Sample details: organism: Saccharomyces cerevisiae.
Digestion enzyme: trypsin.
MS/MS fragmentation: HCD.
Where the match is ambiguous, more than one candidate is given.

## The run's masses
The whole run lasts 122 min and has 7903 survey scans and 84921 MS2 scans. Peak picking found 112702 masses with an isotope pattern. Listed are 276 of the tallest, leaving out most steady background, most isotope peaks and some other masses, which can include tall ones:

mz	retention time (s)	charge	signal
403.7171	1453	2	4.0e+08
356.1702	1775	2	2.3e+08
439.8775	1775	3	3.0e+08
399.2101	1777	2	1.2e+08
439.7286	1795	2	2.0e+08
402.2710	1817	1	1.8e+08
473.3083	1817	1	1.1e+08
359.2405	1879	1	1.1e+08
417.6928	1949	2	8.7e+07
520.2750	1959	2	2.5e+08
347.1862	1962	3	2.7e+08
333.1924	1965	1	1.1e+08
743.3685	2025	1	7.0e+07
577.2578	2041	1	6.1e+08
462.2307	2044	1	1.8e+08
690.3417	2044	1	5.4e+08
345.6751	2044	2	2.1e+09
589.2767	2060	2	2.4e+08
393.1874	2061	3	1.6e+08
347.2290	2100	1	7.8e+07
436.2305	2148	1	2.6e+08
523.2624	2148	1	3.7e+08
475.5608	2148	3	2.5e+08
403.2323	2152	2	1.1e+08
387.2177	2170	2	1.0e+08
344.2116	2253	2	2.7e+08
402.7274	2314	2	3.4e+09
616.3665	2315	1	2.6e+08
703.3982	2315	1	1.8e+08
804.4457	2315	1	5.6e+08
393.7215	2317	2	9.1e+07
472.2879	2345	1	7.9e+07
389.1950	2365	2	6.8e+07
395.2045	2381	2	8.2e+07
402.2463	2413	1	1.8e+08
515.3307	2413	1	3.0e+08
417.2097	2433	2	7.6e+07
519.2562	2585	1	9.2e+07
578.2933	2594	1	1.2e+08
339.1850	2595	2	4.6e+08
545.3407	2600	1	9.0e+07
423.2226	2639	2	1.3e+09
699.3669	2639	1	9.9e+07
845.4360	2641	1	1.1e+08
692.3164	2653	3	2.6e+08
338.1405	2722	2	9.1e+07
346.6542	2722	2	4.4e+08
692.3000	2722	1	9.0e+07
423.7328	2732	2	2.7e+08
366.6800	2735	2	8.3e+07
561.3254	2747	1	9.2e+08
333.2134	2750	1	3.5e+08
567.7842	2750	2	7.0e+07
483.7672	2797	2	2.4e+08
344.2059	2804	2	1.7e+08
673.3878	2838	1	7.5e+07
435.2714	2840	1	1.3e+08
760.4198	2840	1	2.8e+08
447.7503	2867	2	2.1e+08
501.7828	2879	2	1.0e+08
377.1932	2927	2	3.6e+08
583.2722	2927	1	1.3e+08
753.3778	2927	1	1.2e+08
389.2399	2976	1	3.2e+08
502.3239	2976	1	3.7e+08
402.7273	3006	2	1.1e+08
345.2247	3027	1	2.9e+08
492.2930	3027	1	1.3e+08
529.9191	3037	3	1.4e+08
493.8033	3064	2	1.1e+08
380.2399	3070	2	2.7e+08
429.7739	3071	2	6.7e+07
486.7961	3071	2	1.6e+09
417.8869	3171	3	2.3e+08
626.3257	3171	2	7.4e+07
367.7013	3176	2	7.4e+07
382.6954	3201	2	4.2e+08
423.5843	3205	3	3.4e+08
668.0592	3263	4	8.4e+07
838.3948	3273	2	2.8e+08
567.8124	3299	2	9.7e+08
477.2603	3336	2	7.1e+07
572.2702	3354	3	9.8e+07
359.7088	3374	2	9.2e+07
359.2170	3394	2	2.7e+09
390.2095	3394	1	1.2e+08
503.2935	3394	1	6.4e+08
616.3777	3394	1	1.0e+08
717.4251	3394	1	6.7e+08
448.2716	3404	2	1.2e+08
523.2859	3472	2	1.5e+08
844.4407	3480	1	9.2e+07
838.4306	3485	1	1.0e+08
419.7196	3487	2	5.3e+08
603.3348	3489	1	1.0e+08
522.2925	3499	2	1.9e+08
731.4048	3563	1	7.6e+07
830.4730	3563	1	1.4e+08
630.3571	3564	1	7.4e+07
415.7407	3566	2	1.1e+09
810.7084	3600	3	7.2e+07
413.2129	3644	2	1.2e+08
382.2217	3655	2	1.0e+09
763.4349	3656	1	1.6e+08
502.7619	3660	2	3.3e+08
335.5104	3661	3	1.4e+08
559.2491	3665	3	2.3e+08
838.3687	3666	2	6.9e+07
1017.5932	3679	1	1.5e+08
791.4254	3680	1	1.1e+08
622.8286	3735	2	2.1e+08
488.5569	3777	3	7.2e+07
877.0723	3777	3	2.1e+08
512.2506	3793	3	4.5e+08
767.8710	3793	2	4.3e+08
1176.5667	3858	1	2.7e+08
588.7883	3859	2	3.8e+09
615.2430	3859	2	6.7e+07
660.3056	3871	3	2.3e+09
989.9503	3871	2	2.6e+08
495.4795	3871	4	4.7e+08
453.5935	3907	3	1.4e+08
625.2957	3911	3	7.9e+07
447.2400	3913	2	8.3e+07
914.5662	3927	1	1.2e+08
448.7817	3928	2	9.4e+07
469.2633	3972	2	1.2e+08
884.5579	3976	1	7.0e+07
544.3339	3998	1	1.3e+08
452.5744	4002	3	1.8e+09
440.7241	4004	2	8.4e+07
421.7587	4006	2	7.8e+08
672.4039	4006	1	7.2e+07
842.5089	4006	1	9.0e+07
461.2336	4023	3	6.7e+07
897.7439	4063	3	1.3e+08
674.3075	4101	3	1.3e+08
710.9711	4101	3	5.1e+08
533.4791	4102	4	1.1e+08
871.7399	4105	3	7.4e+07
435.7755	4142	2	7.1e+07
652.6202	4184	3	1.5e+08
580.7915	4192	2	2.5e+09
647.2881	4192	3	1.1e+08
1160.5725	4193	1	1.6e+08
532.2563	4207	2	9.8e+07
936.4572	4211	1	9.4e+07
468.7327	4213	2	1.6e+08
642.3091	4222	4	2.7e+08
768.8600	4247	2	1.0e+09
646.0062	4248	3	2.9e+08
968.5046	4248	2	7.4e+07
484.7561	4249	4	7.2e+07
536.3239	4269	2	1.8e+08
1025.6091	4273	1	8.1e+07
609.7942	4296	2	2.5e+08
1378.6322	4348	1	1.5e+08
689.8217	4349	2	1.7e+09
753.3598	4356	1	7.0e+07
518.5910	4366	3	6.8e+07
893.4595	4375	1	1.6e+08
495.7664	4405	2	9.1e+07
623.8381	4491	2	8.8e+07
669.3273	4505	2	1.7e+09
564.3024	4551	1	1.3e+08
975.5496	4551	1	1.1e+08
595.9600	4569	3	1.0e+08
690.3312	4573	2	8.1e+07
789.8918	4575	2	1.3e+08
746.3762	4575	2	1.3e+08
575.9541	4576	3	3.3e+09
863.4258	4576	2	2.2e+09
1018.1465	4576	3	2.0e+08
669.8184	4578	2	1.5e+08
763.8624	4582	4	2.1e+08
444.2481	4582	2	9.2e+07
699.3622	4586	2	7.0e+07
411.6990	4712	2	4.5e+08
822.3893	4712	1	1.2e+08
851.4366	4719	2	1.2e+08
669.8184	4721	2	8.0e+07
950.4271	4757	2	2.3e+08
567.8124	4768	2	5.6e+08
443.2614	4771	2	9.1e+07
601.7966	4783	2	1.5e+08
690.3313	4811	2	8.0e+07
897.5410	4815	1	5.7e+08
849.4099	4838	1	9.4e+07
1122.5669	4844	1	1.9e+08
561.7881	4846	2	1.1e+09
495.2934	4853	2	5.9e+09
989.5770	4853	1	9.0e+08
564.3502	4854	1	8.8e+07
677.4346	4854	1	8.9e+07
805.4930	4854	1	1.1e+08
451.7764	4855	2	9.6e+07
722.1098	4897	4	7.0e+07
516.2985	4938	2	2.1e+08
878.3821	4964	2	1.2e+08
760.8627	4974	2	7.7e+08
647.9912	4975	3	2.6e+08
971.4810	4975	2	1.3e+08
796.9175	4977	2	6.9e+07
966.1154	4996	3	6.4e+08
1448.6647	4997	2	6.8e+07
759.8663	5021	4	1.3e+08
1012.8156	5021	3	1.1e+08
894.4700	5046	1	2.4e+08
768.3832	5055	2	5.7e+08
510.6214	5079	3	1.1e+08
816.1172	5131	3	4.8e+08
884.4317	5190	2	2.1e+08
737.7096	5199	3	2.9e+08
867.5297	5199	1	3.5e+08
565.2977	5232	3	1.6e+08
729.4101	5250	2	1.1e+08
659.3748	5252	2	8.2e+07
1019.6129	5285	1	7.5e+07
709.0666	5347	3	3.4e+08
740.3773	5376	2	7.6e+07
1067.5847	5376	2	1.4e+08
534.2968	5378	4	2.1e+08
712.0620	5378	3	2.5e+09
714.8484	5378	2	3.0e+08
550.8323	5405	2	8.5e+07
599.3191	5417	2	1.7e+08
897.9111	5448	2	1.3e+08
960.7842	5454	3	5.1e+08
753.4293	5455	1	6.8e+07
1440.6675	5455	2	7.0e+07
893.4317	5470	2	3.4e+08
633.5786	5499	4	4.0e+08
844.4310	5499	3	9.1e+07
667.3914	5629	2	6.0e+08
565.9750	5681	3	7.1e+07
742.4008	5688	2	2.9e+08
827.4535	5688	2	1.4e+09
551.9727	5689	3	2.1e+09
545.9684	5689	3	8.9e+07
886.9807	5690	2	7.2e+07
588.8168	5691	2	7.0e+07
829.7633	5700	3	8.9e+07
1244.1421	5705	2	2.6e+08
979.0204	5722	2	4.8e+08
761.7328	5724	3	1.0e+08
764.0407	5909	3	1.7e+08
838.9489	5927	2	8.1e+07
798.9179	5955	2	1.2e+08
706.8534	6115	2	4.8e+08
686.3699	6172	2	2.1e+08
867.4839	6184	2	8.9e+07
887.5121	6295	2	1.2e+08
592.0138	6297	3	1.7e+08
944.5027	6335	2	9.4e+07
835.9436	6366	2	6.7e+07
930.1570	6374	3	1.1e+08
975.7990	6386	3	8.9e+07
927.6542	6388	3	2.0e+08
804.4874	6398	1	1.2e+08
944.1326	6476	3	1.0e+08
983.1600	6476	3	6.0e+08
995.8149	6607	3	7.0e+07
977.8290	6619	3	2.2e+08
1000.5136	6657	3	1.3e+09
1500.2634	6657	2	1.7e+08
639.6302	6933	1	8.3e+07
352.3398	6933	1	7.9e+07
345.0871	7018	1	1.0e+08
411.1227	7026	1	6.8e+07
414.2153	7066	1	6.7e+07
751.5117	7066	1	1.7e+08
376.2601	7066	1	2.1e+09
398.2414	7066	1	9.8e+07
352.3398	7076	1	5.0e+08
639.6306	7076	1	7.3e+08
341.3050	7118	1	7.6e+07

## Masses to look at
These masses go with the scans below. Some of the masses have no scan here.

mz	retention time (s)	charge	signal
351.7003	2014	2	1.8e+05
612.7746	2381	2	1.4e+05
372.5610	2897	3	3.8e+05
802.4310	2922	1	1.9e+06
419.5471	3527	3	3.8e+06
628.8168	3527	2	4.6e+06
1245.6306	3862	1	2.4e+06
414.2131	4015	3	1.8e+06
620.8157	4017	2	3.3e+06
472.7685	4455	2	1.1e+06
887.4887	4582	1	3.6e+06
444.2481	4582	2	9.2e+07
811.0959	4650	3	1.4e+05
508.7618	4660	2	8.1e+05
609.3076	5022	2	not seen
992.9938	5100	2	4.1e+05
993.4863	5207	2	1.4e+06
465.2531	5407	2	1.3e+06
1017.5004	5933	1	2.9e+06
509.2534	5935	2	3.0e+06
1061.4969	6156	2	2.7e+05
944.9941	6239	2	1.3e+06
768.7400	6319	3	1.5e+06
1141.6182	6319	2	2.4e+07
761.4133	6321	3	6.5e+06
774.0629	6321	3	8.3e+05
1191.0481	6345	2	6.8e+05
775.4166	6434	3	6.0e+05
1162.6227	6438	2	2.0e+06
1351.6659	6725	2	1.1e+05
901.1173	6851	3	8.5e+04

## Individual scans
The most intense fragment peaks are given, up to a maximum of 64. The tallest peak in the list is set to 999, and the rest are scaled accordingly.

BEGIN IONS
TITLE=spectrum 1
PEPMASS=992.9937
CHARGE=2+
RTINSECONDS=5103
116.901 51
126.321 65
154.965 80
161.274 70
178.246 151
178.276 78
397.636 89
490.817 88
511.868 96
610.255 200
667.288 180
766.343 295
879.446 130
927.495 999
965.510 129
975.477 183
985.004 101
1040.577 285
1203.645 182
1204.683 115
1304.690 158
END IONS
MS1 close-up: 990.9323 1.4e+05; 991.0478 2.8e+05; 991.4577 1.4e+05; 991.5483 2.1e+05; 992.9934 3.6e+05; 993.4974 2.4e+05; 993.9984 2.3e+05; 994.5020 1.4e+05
Candidate sequences:
- FLM[Oxidation]DGTTYLPSNGGIVQR: 0.60
Labelled peaks: {"y9": 927.495, "y10": 1040.577, "y11": 1203.645, "y12": 1304.690}

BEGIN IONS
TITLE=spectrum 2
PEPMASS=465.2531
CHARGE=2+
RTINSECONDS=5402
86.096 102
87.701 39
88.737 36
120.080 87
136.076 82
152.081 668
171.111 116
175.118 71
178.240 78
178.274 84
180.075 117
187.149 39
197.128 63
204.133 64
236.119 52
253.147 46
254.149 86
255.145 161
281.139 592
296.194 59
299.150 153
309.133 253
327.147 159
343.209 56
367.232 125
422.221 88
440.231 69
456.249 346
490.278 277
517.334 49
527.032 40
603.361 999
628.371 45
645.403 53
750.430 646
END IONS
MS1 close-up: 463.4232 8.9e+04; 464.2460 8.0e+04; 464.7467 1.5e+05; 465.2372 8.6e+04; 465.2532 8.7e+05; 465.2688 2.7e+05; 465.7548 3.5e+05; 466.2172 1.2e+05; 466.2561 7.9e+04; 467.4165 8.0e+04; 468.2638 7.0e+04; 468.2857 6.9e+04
Candidate sequences:
- [Acetyl]-HFLFAPR: 0.85
Labelled peaks: {"Imm-L/I": 86.096, "Imm-F": 120.080, "a1": 152.081, "y1": 175.118, "b1": 180.075, "y2-NH3": 255.145, "a2": 299.150, "b2-H2O": 309.133, "b2": 327.147, "y3": 343.209, "b3-H2O": 422.221, "b3": 440.231, "p-H2O(2+)": 456.249, "y4": 490.278, "y5": 603.361, "y6": 750.430}

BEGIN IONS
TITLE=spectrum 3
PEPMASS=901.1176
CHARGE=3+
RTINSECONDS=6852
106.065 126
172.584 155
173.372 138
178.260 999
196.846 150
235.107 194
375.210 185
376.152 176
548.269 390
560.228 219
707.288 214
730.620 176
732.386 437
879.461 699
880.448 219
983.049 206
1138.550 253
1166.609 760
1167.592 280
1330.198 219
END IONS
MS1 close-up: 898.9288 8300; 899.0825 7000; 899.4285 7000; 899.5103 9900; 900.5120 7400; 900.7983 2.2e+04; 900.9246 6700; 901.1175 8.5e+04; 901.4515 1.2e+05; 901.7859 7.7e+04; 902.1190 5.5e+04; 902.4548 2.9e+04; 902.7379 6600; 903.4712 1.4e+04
Candidate sequences:
- FSDDEIIAFLNNGVSSLFIASQDAK: 0.90
Labelled peaks: {"b2": 235.107, "y5": 548.269, "b6": 707.288, "y7": 732.386, "y8": 879.461, "y11": 1166.609, "y22-H2O(2+)": 1167.592}

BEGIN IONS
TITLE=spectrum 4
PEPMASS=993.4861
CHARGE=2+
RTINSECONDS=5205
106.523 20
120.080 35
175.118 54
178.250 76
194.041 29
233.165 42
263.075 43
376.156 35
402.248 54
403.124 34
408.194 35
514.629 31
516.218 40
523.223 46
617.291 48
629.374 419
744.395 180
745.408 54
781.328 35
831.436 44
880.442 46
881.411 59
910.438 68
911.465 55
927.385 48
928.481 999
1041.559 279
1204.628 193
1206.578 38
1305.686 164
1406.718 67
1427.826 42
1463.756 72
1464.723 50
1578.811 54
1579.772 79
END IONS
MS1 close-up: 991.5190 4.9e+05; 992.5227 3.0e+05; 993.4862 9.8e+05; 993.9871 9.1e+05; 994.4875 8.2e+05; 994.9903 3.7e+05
Candidate sequences:
- FLM[Oxidation]DGTTYLPSN[Deamidated]GGIVQR: 0.99
Labelled peaks: {"Imm-F": 120.080, "y1": 175.118, "a2": 233.165, "internal LM[Oxidation]D": 376.156, "y3": 402.248, "b3": 408.194, "b4": 523.223, "b6-CH4SO": 617.291, "y6": 629.374, "y7": 744.395, "y8": 831.436, "y9-NH3": 911.465, "b8-H2O": 927.385, "y9": 928.481, "y10": 1041.559, "y11": 1204.628, "y12": 1305.686, "y13": 1406.718, "y14": 1463.756}

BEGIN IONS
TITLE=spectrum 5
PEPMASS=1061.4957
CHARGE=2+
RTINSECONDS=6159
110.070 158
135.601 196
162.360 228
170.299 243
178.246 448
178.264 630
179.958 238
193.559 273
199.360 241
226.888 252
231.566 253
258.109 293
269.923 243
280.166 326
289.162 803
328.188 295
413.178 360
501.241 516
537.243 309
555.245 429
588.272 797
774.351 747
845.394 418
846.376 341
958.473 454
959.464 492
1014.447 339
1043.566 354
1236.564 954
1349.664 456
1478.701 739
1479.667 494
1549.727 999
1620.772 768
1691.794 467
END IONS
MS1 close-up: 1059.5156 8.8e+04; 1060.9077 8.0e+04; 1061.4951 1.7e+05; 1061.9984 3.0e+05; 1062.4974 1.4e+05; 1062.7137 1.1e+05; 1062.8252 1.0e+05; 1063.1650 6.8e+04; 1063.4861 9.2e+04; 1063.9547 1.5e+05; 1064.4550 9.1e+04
Candidate sequences:
- GGSGATAAAEIYDLAWSPDNR: 0.99
Labelled peaks: {"y2": 289.162, "b6-H2O": 413.178, "y4": 501.241, "b8-H2O": 555.245, "y5": 588.272, "y6": 774.351, "y7": 845.394, "y8": 958.473, "y10": 1236.564, "y11": 1349.664, "y12": 1478.701, "y13": 1549.727, "y14": 1620.772, "y15": 1691.794}

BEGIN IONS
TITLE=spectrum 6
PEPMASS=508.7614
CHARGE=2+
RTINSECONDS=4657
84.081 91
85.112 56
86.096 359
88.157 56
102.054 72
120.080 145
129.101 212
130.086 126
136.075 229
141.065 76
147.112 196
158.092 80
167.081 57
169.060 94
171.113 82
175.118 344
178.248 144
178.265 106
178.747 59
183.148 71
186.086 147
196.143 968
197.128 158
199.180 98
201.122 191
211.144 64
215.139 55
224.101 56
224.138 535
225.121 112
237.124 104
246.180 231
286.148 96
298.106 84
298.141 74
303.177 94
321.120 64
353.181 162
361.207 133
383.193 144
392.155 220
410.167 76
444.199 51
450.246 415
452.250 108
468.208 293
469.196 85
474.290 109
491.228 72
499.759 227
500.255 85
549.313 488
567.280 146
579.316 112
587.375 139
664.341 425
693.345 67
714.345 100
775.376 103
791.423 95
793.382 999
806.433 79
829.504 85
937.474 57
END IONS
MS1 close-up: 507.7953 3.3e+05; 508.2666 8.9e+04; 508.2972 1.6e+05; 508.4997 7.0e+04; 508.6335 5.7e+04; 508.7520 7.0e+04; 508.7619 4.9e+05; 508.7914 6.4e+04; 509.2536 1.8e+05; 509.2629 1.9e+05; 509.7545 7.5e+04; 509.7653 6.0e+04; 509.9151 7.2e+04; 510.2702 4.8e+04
Candidate sequences:
- QLE[Dehydrated]DVFQR: 0.25
Labelled peaks: {"Imm-L/I": 86.096, "Imm-F": 120.080, "y1-NH3": 158.092, "y1": 175.118, "b2-H2O": 224.138, "b2-NH3": 225.121, "y2-NH3": 286.148, "y2": 303.177, "b3": 353.181, "y3": 450.246, "b4": 468.208, "p-H2O(2+)": 499.759, "y4": 549.313, "b5": 567.280, "y5": 664.341, "b6": 714.345, "y6": 775.376}

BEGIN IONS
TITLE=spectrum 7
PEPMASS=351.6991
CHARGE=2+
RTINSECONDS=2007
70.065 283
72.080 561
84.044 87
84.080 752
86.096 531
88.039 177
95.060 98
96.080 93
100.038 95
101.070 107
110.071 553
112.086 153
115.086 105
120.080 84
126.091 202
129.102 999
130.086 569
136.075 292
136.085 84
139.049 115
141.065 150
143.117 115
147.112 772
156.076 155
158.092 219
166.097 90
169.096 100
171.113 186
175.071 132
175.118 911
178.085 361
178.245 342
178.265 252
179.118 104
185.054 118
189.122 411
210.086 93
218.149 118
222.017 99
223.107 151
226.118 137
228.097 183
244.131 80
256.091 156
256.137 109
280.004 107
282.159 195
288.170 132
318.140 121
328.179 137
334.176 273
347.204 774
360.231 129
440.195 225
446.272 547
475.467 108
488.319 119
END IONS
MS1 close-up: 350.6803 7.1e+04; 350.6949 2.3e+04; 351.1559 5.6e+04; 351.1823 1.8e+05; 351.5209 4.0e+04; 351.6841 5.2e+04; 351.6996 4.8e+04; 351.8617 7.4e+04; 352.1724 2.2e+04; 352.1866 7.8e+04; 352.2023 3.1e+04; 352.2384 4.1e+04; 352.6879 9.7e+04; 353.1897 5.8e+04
Candidate sequences: not identified

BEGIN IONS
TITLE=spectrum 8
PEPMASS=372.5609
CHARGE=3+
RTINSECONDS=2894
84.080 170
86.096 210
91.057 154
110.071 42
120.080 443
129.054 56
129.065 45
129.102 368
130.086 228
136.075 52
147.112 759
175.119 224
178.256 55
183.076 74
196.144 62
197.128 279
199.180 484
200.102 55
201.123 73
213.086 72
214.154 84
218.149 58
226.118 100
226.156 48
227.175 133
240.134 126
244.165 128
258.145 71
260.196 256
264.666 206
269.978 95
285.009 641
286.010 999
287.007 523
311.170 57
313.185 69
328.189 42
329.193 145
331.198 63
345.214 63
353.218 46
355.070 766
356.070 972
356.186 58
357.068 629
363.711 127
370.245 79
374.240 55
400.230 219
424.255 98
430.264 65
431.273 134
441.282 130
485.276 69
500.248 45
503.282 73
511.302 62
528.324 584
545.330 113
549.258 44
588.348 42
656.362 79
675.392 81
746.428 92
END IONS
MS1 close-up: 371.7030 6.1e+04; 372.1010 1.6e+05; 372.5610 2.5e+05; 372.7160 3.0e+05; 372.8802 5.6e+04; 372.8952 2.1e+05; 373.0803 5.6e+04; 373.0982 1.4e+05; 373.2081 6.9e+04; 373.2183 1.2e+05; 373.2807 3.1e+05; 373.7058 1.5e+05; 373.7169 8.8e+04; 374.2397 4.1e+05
Candidate sequences:
- KQIAFPQRK: 0.99
Labelled peaks: {"Imm-K-NH3": 84.080, "Imm-L/I": 86.096, "b2-H2O(2+)": 120.080, "y1-H2O": 129.102, "y1-NH3": 130.086, "y1": 147.112, "b2-NH3": 240.134, "y4(2+)": 264.666, "internal QIA": 313.185, "b3-NH3": 353.218, "b3": 370.245, "b4-NH3": 424.255, "y7(2+)": 430.264, "y3": 431.273, "b4": 441.282, "y4-NH3": 511.302, "y4": 528.324, "b5": 588.348, "y5": 675.392, "y6": 746.428}

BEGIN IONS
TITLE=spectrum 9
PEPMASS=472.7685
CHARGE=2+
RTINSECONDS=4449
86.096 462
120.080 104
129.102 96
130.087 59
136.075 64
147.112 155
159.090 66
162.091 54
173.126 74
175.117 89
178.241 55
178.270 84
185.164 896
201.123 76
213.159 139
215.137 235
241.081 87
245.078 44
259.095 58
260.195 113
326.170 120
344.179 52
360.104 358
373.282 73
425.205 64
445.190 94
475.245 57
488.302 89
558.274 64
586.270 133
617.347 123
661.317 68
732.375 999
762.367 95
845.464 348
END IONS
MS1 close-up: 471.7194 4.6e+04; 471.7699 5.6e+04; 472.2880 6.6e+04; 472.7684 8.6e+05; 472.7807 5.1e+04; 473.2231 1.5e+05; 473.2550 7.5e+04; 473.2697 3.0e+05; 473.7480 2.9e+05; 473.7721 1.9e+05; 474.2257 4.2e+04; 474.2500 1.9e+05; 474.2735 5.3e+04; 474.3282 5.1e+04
Candidate sequences:
- VIDEDLIK: 0.99
Labelled peaks: {"Imm-L/I": 86.096, "y1-H2O": 129.102, "y1-NH3": 130.087, "y1": 147.112, "a2": 185.164, "b2": 213.159, "internal DE": 245.078, "y2": 260.195, "internal DED": 360.104, "y3": 373.282, "y4": 488.302, "y5": 617.347, "y6": 732.375, "y7": 845.464}

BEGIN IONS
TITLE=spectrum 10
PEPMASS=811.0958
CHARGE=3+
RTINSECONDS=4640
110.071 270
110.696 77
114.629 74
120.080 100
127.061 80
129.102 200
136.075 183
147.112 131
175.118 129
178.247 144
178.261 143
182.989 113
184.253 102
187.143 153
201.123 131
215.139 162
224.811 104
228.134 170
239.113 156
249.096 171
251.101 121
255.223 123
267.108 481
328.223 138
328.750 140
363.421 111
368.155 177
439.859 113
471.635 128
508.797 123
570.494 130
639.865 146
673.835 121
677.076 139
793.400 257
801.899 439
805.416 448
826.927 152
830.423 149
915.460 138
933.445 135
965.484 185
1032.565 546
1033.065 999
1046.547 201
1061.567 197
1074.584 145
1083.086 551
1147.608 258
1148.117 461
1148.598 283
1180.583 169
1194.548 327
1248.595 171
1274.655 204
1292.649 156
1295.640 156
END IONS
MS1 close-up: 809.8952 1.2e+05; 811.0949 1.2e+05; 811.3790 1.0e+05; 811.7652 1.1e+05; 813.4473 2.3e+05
Candidate sequences:
- HETPLNIRPTSPYTLNPPVER: 0.90
Labelled peaks: {"Imm-H": 110.071, "Imm-Y": 136.075, "y1": 175.118, "a2": 239.113, "b2-H2O": 249.096, "b2": 267.108, "b3": 368.155, "b7": 805.416, "y18(2+)": 1032.565, "y18(2+) iso1": 1033.065, "y19(2+)": 1083.086, "y20(2+)": 1147.608, "y20(2+) iso1": 1148.117}

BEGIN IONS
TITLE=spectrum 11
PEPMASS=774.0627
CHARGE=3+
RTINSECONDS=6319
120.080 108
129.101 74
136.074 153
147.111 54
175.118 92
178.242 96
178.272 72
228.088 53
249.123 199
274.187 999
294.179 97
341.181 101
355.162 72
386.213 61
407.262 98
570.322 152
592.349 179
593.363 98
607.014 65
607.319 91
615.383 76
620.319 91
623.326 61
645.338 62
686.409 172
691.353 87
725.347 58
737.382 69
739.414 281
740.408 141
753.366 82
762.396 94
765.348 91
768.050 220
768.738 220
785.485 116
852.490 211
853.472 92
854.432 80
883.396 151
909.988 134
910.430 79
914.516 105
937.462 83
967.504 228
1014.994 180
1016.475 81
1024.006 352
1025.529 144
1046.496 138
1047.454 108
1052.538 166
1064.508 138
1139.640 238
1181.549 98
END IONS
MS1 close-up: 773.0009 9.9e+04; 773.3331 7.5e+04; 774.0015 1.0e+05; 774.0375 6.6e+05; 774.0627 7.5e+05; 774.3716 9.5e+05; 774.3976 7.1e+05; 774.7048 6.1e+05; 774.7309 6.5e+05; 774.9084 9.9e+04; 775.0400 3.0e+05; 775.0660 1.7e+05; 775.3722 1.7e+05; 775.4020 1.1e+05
Candidate sequences:
- ESGIDGALVVTTPQEVALLDVR, carrying a calcium ion in place of two protons (+37.947 Da) at an undetermined site: 0.40
Labelled peaks: {"y1": 175.118, "y2": 274.187, "internal PQE": 355.162, "y10(2+)": 570.322, "y5": 615.383, "y6": 686.409, "p-H2O(3+)": 768.050, "y7": 785.485, "y8": 914.516, "y18(2+)": 967.504, "y20(2+)": 1052.538, "y10": 1139.640, "b12": 1181.549}

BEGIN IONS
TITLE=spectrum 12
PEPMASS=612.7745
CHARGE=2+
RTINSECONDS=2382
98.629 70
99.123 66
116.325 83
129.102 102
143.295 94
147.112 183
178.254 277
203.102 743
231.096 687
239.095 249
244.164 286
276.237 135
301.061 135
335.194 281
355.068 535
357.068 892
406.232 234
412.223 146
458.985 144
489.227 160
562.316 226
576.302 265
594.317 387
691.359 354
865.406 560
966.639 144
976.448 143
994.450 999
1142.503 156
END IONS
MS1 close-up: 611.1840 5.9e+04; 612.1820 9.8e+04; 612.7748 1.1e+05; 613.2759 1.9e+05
Candidate sequences:
- TEEC[+71.0371]EK[+27.9949]ASTK: 0.40
Labelled peaks: {"y1-H2O": 129.102, "y1": 147.112, "a2": 203.102, "b2": 231.096, "y3": 335.194, "y4": 406.232, "y5": 562.316, "y6": 691.359, "y7": 865.406, "y8-H2O": 976.448, "y8": 994.450}

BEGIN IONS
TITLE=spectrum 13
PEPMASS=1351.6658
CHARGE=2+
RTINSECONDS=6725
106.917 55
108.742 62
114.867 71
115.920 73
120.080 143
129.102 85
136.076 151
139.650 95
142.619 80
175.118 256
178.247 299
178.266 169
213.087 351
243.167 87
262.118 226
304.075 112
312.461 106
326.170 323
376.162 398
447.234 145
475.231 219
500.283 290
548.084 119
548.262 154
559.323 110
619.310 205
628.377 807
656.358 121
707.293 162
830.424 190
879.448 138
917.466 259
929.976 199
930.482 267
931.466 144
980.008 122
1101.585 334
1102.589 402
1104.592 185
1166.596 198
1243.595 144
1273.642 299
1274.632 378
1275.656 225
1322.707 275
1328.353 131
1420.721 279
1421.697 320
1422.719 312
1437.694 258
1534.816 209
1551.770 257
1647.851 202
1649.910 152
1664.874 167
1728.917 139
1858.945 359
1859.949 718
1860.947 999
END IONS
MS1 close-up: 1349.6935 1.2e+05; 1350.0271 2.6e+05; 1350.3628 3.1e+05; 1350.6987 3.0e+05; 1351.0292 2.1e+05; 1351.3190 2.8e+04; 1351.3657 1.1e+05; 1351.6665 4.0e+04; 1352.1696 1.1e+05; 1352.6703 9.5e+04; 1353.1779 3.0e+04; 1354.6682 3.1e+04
Relative to scan 3, this peptide measures about 0.99 Da heavier. Recurring here: that scan's b6, y5, y8 and y11.
Candidate sequences:
- FSDDEIIAFLNN[Deamidated]GVSSLFIASQDAK: 0.80
- FSDDEIIAFLN[Deamidated]NGVSSLFIASQDAK: 0.10
Same sequence; the site is what is uncertain.
Labelled peaks (best match): {"Imm-F": 120.080, "y1-H2O": 129.102, "y5": 548.262, "y6": 619.310, "b6": 707.293, "y8": 879.448, "y11": 1166.596, "y13": 1322.707, "y14-NH3": 1420.721, "y14": 1437.694, "y15": 1551.770, "y16-NH3": 1647.851, "y16": 1664.874}

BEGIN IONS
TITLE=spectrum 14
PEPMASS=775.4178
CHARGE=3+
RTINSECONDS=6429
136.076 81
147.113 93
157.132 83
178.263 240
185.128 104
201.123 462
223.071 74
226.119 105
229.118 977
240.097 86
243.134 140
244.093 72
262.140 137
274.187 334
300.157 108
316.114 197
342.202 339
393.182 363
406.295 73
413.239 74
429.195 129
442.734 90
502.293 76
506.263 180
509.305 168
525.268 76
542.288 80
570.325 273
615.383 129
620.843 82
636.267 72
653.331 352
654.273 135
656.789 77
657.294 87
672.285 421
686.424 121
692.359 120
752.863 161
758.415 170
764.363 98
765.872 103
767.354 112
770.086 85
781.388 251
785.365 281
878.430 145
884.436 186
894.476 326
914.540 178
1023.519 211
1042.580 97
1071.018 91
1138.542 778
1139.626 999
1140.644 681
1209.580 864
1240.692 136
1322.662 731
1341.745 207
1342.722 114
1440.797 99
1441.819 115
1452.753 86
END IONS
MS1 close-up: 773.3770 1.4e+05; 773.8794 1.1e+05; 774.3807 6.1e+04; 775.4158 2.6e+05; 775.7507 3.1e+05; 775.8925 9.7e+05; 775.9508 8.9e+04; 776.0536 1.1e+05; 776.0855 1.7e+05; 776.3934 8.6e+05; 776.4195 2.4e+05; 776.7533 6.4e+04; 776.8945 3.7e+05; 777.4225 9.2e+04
Candidate sequences:
- [Acetyl]-ESGIDGALVVTTPQEVALLDVR: 0.85
Labelled peaks: {"internal DGA": 244.093, "y2": 274.187, "internal TTP": 300.157, "b3": 316.114, "internal LLD": 342.202, "internal EVAL": 413.239, "b4": 429.195, "y4": 502.293, "internal PQEVA": 525.268, "y10(2+)": 570.325, "y5": 615.383, "y11(2+)": 620.843, "b7-H2O": 654.273, "b7": 672.285, "y6": 686.424, "b8-H2O": 767.354, "b8": 785.365, "b9": 884.436, "y8": 914.540, "y9": 1042.580, "y10": 1139.626, "y11": 1240.692, "y12": 1341.745, "y13": 1440.797}

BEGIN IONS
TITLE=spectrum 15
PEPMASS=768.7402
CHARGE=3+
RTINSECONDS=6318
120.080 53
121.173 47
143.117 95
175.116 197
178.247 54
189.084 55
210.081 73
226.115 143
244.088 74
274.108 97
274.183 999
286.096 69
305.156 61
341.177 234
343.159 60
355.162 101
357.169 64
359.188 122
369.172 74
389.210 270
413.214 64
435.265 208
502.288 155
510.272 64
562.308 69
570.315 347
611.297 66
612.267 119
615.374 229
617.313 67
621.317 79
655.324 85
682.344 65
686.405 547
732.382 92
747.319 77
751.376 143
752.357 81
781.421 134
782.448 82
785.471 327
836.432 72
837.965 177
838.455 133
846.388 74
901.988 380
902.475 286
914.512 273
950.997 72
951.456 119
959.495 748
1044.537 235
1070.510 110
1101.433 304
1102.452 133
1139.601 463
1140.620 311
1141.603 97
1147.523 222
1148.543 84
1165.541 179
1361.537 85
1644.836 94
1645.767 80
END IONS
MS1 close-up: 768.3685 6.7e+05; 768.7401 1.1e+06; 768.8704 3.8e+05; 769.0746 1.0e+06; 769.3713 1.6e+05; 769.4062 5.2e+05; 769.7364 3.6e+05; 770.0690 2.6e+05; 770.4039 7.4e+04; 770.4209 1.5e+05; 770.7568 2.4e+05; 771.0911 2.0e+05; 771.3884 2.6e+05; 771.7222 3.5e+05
Candidate sequences:
- ESGIDGALVVTTPQEVALLDVR + a sodium ion in place of a proton (+21.982 Da) (site open): 0.40
Labelled peaks: {"y1": 175.116, "a2": 189.084, "internal DGA": 244.088, "y2": 274.183, "internal GIDG": 343.159, "b4-H2O": 369.172, "y3": 389.210, "y4": 502.288, "y5": 615.374, "y12(2+)": 682.344, "y6": 686.405, "y14(2+)": 781.421, "y7": 785.471, "y15(2+)": 837.965, "y17(2+)": 901.988, "y18-NH3(2+)": 950.997, "y18(2+)": 959.495}

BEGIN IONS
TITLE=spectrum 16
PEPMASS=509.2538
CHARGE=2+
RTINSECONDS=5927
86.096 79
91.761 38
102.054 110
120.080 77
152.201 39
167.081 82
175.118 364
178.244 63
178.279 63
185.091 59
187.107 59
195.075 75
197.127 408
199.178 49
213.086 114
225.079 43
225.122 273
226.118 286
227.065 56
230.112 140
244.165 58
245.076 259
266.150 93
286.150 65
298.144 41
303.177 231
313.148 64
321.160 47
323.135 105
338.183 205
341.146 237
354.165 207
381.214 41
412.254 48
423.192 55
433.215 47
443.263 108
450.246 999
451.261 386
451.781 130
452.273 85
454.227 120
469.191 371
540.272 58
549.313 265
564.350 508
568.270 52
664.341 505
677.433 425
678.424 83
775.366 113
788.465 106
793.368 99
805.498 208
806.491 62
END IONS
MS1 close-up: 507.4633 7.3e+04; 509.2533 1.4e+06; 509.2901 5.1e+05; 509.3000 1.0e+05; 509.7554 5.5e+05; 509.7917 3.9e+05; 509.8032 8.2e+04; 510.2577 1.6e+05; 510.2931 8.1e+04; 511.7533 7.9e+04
Candidate sequences:
- [Gln->pyro-Glu]-QLEDVFQR: 0.99
Labelled peaks: {"Imm-L/I": 86.096, "Imm-E": 102.054, "Imm-F": 120.080, "y1": 175.118, "a2": 197.127, "b2": 225.122, "internal ED-H2O": 227.065, "internal ED": 245.076, "y2-NH3": 286.150, "y2": 303.177, "b3": 354.165, "y3-NH3": 433.215, "y3": 450.246, "b4": 469.191, "y4": 549.313, "y5": 664.341, "y6-H2O": 775.366}

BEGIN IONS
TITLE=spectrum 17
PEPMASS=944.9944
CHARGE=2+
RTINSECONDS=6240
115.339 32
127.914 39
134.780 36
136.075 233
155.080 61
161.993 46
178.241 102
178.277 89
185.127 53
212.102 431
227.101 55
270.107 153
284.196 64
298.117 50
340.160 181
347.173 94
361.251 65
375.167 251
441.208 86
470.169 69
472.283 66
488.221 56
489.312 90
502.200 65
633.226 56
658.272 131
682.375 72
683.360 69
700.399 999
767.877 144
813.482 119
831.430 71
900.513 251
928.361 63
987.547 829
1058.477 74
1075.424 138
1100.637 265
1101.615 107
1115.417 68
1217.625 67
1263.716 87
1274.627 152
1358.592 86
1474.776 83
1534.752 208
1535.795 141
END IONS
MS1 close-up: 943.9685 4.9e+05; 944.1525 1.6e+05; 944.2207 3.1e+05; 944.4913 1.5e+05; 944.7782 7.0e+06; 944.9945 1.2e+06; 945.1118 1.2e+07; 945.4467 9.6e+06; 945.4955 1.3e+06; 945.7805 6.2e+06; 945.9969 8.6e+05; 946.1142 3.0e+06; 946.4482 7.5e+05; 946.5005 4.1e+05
Candidate sequences:
- IAVAPYGGTLN[Deamidated]ELWLDR: 0.85
Labelled peaks: {"Imm-Y": 136.075, "b2": 185.127, "b3": 284.196, "y13(2+)": 767.877, "y6": 831.430, "y10": 1217.625, "y11": 1274.627, "y13": 1534.752}

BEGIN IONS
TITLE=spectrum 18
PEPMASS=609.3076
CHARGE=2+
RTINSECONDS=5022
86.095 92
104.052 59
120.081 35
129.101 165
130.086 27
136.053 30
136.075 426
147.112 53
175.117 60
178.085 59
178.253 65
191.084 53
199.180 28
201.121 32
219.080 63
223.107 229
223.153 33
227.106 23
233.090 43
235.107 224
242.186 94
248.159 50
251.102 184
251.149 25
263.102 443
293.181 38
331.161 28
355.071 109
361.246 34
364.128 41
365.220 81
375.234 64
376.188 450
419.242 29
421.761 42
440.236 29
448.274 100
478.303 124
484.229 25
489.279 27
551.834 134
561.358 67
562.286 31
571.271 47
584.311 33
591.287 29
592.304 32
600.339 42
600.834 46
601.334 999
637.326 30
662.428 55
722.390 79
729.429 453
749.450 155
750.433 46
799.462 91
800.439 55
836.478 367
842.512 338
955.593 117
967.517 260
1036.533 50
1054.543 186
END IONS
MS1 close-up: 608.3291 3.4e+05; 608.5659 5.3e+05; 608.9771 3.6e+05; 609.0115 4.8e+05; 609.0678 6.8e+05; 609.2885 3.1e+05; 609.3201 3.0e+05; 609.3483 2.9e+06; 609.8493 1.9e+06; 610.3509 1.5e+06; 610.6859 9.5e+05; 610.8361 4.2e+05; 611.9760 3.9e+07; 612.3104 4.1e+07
Candidate sequences:
- YSMSSTLSLTK: 0.99
Labelled peaks: {"Imm-L/I": 86.095, "Imm-M": 104.052, "y1-H2O": 129.101, "y1-NH3": 130.086, "Imm-Y": 136.075, "y1": 147.112, "a2": 223.107, "b2-H2O": 233.090, "y2": 248.159, "b2": 251.102, "y3": 361.246, "b3-H2O": 364.128, "y4": 448.274, "y5": 561.358, "y7": 749.450, "y8": 836.478, "y9": 967.517, "y10-H2O": 1036.533, "y10": 1054.543}

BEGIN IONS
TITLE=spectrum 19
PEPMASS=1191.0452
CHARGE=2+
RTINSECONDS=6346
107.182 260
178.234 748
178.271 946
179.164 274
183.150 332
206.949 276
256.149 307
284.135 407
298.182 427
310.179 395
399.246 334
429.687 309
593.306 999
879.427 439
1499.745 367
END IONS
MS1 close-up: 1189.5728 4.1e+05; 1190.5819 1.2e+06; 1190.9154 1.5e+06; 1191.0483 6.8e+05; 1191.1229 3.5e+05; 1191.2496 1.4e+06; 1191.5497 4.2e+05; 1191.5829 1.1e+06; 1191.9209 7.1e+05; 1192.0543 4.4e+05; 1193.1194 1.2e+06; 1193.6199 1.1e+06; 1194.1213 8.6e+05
Candidate sequences:
- PISGWNGDNM[Oxidation]IEATTNAPWYK: 0.55
Labelled peaks: {"a2": 183.150, "b3": 298.182, "y2": 310.179, "y4": 593.306, "y7": 879.427}

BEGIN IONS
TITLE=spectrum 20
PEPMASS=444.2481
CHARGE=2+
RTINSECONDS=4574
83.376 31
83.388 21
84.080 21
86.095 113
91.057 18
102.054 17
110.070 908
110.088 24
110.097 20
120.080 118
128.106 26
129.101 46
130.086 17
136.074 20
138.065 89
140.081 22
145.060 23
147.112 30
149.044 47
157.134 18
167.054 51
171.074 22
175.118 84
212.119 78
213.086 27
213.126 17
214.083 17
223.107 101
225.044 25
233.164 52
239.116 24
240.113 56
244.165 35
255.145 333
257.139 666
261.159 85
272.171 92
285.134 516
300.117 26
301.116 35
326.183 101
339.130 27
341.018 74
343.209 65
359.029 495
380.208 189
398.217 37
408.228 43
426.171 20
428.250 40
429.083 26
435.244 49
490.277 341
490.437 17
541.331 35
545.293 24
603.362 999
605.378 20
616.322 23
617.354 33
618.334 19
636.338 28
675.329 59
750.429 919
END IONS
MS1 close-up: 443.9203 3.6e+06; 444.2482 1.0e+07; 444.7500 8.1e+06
Against scan 2, this peptide measures about 42.01 Da lighter. The peaks in common include scan 2's y1, y3, y4, y5 and y6. Shifted by that mass: that scan's b2 to 285.134, b3 to 398.217.
Candidate sequences:
- HFLFAPR: 0.99
Labelled peaks: {"Imm-L/I": 86.095, "Imm-H": 110.070, "Imm-F": 120.080, "y1": 175.118, "internal FL-CO": 233.164, "y2-NH3": 255.145, "a2": 257.139, "internal FL": 261.159, "y2": 272.171, "b2": 285.134, "y3-NH3": 326.183, "y3": 343.209, "b3-H2O": 380.208, "b3": 398.217, "internal FLF": 408.228, "p-H2O(2+)": 435.244, "y4": 490.277, "b4": 545.293, "y5": 603.362, "b5": 616.322, "y6": 750.429}

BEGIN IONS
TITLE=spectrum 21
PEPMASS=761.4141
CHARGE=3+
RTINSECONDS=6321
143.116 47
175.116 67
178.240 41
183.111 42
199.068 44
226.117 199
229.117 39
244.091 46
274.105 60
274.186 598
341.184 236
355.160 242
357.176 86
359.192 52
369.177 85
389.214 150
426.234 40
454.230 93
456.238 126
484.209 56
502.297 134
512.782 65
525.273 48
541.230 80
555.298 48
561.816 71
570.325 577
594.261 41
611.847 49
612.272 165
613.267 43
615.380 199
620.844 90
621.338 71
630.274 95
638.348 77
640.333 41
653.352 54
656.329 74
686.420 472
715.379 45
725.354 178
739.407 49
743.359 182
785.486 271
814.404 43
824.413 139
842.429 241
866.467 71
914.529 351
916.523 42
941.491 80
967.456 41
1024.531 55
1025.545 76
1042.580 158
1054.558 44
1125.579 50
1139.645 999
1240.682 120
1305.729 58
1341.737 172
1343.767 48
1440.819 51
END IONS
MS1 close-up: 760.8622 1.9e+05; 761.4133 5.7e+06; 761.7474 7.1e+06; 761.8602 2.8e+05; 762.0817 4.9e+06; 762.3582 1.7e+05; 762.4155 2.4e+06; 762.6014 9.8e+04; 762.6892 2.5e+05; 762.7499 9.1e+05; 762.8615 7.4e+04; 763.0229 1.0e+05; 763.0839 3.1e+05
Relative to scan 14, the neutral mass is about 42.01 Da lighter. The peaks in common include scan 14's y8, y9, y10, y10(2+), y11, y11(2+), y12 and y13. Moved by the same mass: scan 14's b3 to 274.105, b7 to 630.274, b8 to 743.359, b9 to 842.429.
Candidate sequences:
- ESGIDGALVVTTPQEVALLDVR: 0.99
Labelled peaks: {"y1": 175.116, "b2-H2O": 199.068, "internal PQ": 226.117, "internal ID": 229.117, "internal DGA": 244.091, "b3": 274.105, "y2": 274.186, "internal PQE": 355.160, "internal QEV": 357.176, "b4-H2O": 369.177, "y3": 389.214, "internal PQEV": 454.230, "b5-H2O": 484.209, "y4": 502.297, "b6-H2O": 541.230, "y10-NH3(2+)": 561.816, "y10(2+)": 570.325, "y11-H2O(2+)": 611.847, "b7-H2O": 612.272, "y5": 615.380, "y11(2+)": 620.844, "b7": 630.274, "internal PQEVAL": 638.348, "y6": 686.420, "b8-H2O": 725.354, "b8": 743.359, "y7": 785.486, "b9-H2O": 824.413, "b9": 842.429, "y8": 914.529, "b10": 941.491, "b11-H2O": 1024.531, "y9-NH3": 1025.545, "y9": 1042.580, "b12-H2O": 1125.579, "y10": 1139.645, "y11": 1240.682, "y12": 1341.737, "y13": 1440.819}

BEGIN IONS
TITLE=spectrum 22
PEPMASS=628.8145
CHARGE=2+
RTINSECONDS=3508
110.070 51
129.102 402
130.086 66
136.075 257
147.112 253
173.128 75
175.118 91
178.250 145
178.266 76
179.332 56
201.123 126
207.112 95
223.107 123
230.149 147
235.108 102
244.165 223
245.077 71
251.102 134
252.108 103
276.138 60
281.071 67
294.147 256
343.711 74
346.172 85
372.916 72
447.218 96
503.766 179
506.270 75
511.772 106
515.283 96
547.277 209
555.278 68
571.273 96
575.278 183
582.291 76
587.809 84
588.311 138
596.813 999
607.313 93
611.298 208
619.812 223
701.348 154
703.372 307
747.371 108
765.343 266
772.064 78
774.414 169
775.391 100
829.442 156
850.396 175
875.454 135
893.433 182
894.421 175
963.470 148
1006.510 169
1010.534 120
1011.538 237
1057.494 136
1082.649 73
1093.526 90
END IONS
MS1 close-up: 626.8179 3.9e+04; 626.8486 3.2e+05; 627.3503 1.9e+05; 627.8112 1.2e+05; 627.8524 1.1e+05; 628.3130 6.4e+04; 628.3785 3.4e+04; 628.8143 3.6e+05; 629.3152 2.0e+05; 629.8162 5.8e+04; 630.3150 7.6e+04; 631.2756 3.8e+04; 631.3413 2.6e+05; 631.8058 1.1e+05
Candidate sequences:
- YSLKDNEIM[Oxidation]K: 0.99
Labelled peaks: {"y1-H2O": 129.102, "y1-NH3": 130.086, "Imm-Y": 136.075, "y1": 147.112, "a2": 223.107, "y2-CH4SO": 230.149, "b2": 251.102, "y2-H2O": 276.138, "y2": 294.147, "b3-H2O": 346.172, "y7(2+)": 447.218, "y8(2+)": 503.766, "y9-CH4SO(2+)": 515.283, "y9(2+)": 547.277, "p-CH4SO(2+)": 596.813, "b5": 607.313, "p-H2O(2+)": 619.812, "y6-CH4SO": 701.348, "y6": 765.343, "y7-CH4SO": 829.442, "b7": 850.396, "y7": 893.433, "b8": 963.470, "y8": 1006.510}

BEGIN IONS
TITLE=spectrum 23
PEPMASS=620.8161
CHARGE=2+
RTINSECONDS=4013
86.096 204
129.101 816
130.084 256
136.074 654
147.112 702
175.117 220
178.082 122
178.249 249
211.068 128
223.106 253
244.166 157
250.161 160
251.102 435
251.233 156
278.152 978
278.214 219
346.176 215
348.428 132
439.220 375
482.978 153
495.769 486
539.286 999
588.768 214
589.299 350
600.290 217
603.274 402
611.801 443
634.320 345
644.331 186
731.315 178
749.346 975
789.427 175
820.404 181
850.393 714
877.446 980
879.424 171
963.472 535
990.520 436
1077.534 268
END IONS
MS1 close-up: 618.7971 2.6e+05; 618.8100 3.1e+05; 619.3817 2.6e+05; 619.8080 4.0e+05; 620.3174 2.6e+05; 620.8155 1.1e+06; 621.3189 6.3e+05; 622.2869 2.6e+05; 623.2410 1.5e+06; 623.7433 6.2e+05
Compared with scan 22, this peptide measures about 16.00 Da lighter. Shared peaks include scan 22's b2, b7, b8 and y1. Shifted by that mass, divided by the ion's charge: that scan's y2 to 278.152, y6 to 749.346, y7 to 877.446, y7(2+) to 439.220, y8 to 990.520.
Candidate sequences:
- YSLKDNEIMK: 0.99
Labelled peaks: {"Imm-L/I": 86.096, "y1-H2O": 129.101, "y1-NH3": 130.084, "Imm-Y": 136.074, "y1": 147.112, "a2": 223.106, "b2": 251.102, "y2": 278.152, "b3-H2O": 346.176, "y7(2+)": 439.220, "y8(2+)": 495.769, "y9(2+)": 539.286, "b5-H2O": 589.299, "p-H2O(2+)": 611.801, "y5": 634.320, "y6": 749.346, "b7": 850.393, "y7": 877.446, "b8": 963.472, "y8": 990.520}

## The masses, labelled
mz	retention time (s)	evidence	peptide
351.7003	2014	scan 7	unknown
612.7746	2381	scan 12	TEEC[+71.0371]EK[+27.9949]ASTK (only a guess)
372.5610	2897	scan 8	KQIAFPQRK
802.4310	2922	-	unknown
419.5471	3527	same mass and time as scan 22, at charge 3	YSLKDNEIM[Oxidation]K
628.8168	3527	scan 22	YSLKDNEIM[Oxidation]K
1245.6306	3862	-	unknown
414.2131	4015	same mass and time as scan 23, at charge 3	YSLKDNEIMK
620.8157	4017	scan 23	YSLKDNEIMK
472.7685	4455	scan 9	VIDEDLIK
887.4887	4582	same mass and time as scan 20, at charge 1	HFLFAPR
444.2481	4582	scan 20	HFLFAPR
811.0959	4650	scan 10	HETPLNIRPTSPYTLNPPVER
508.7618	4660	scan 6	QLE[Dehydrated]DVFQR (only a guess)
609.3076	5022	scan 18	YSMSSTLSLTK
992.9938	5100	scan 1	FLM[Oxidation]DGTTYLPSNGGIVQR (uncertain)
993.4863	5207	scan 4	FLM[Oxidation]DGTTYLPSN[Deamidated]GGIVQR
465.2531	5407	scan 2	[Acetyl]-HFLFAPR
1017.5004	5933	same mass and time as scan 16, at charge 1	[Gln->pyro-Glu]-QLEDVFQR
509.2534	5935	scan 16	[Gln->pyro-Glu]-QLEDVFQR
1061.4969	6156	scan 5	GGSGATAAAEIYDLAWSPDNR
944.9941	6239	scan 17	IAVAPYGGTLN[Deamidated]ELWLDR
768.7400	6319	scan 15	ESGIDGALVVTTPQEVALLDVR, carrying a sodium ion in place of a proton (+21.982 Da) at an undetermined site (only a guess)
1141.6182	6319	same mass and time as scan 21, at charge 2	ESGIDGALVVTTPQEVALLDVR
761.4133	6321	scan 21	ESGIDGALVVTTPQEVALLDVR
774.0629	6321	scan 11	ESGIDGALVVTTPQEVALLDVR plus a calcium ion in place of two protons (+37.947 Da), site not determined (only a guess)
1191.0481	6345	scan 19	PISGWNGDNM[Oxidation]IEATTNAPWYK (uncertain)
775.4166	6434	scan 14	[Acetyl]-ESGIDGALVVTTPQEVALLDVR
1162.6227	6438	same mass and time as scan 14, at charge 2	[Acetyl]-ESGIDGALVVTTPQEVALLDVR
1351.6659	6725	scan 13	FSDDEIIAFLNN[Deamidated]GVSSLFIASQDAK (site uncertain)
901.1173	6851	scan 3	FSDDEIIAFLNNGVSSLFIASQDAK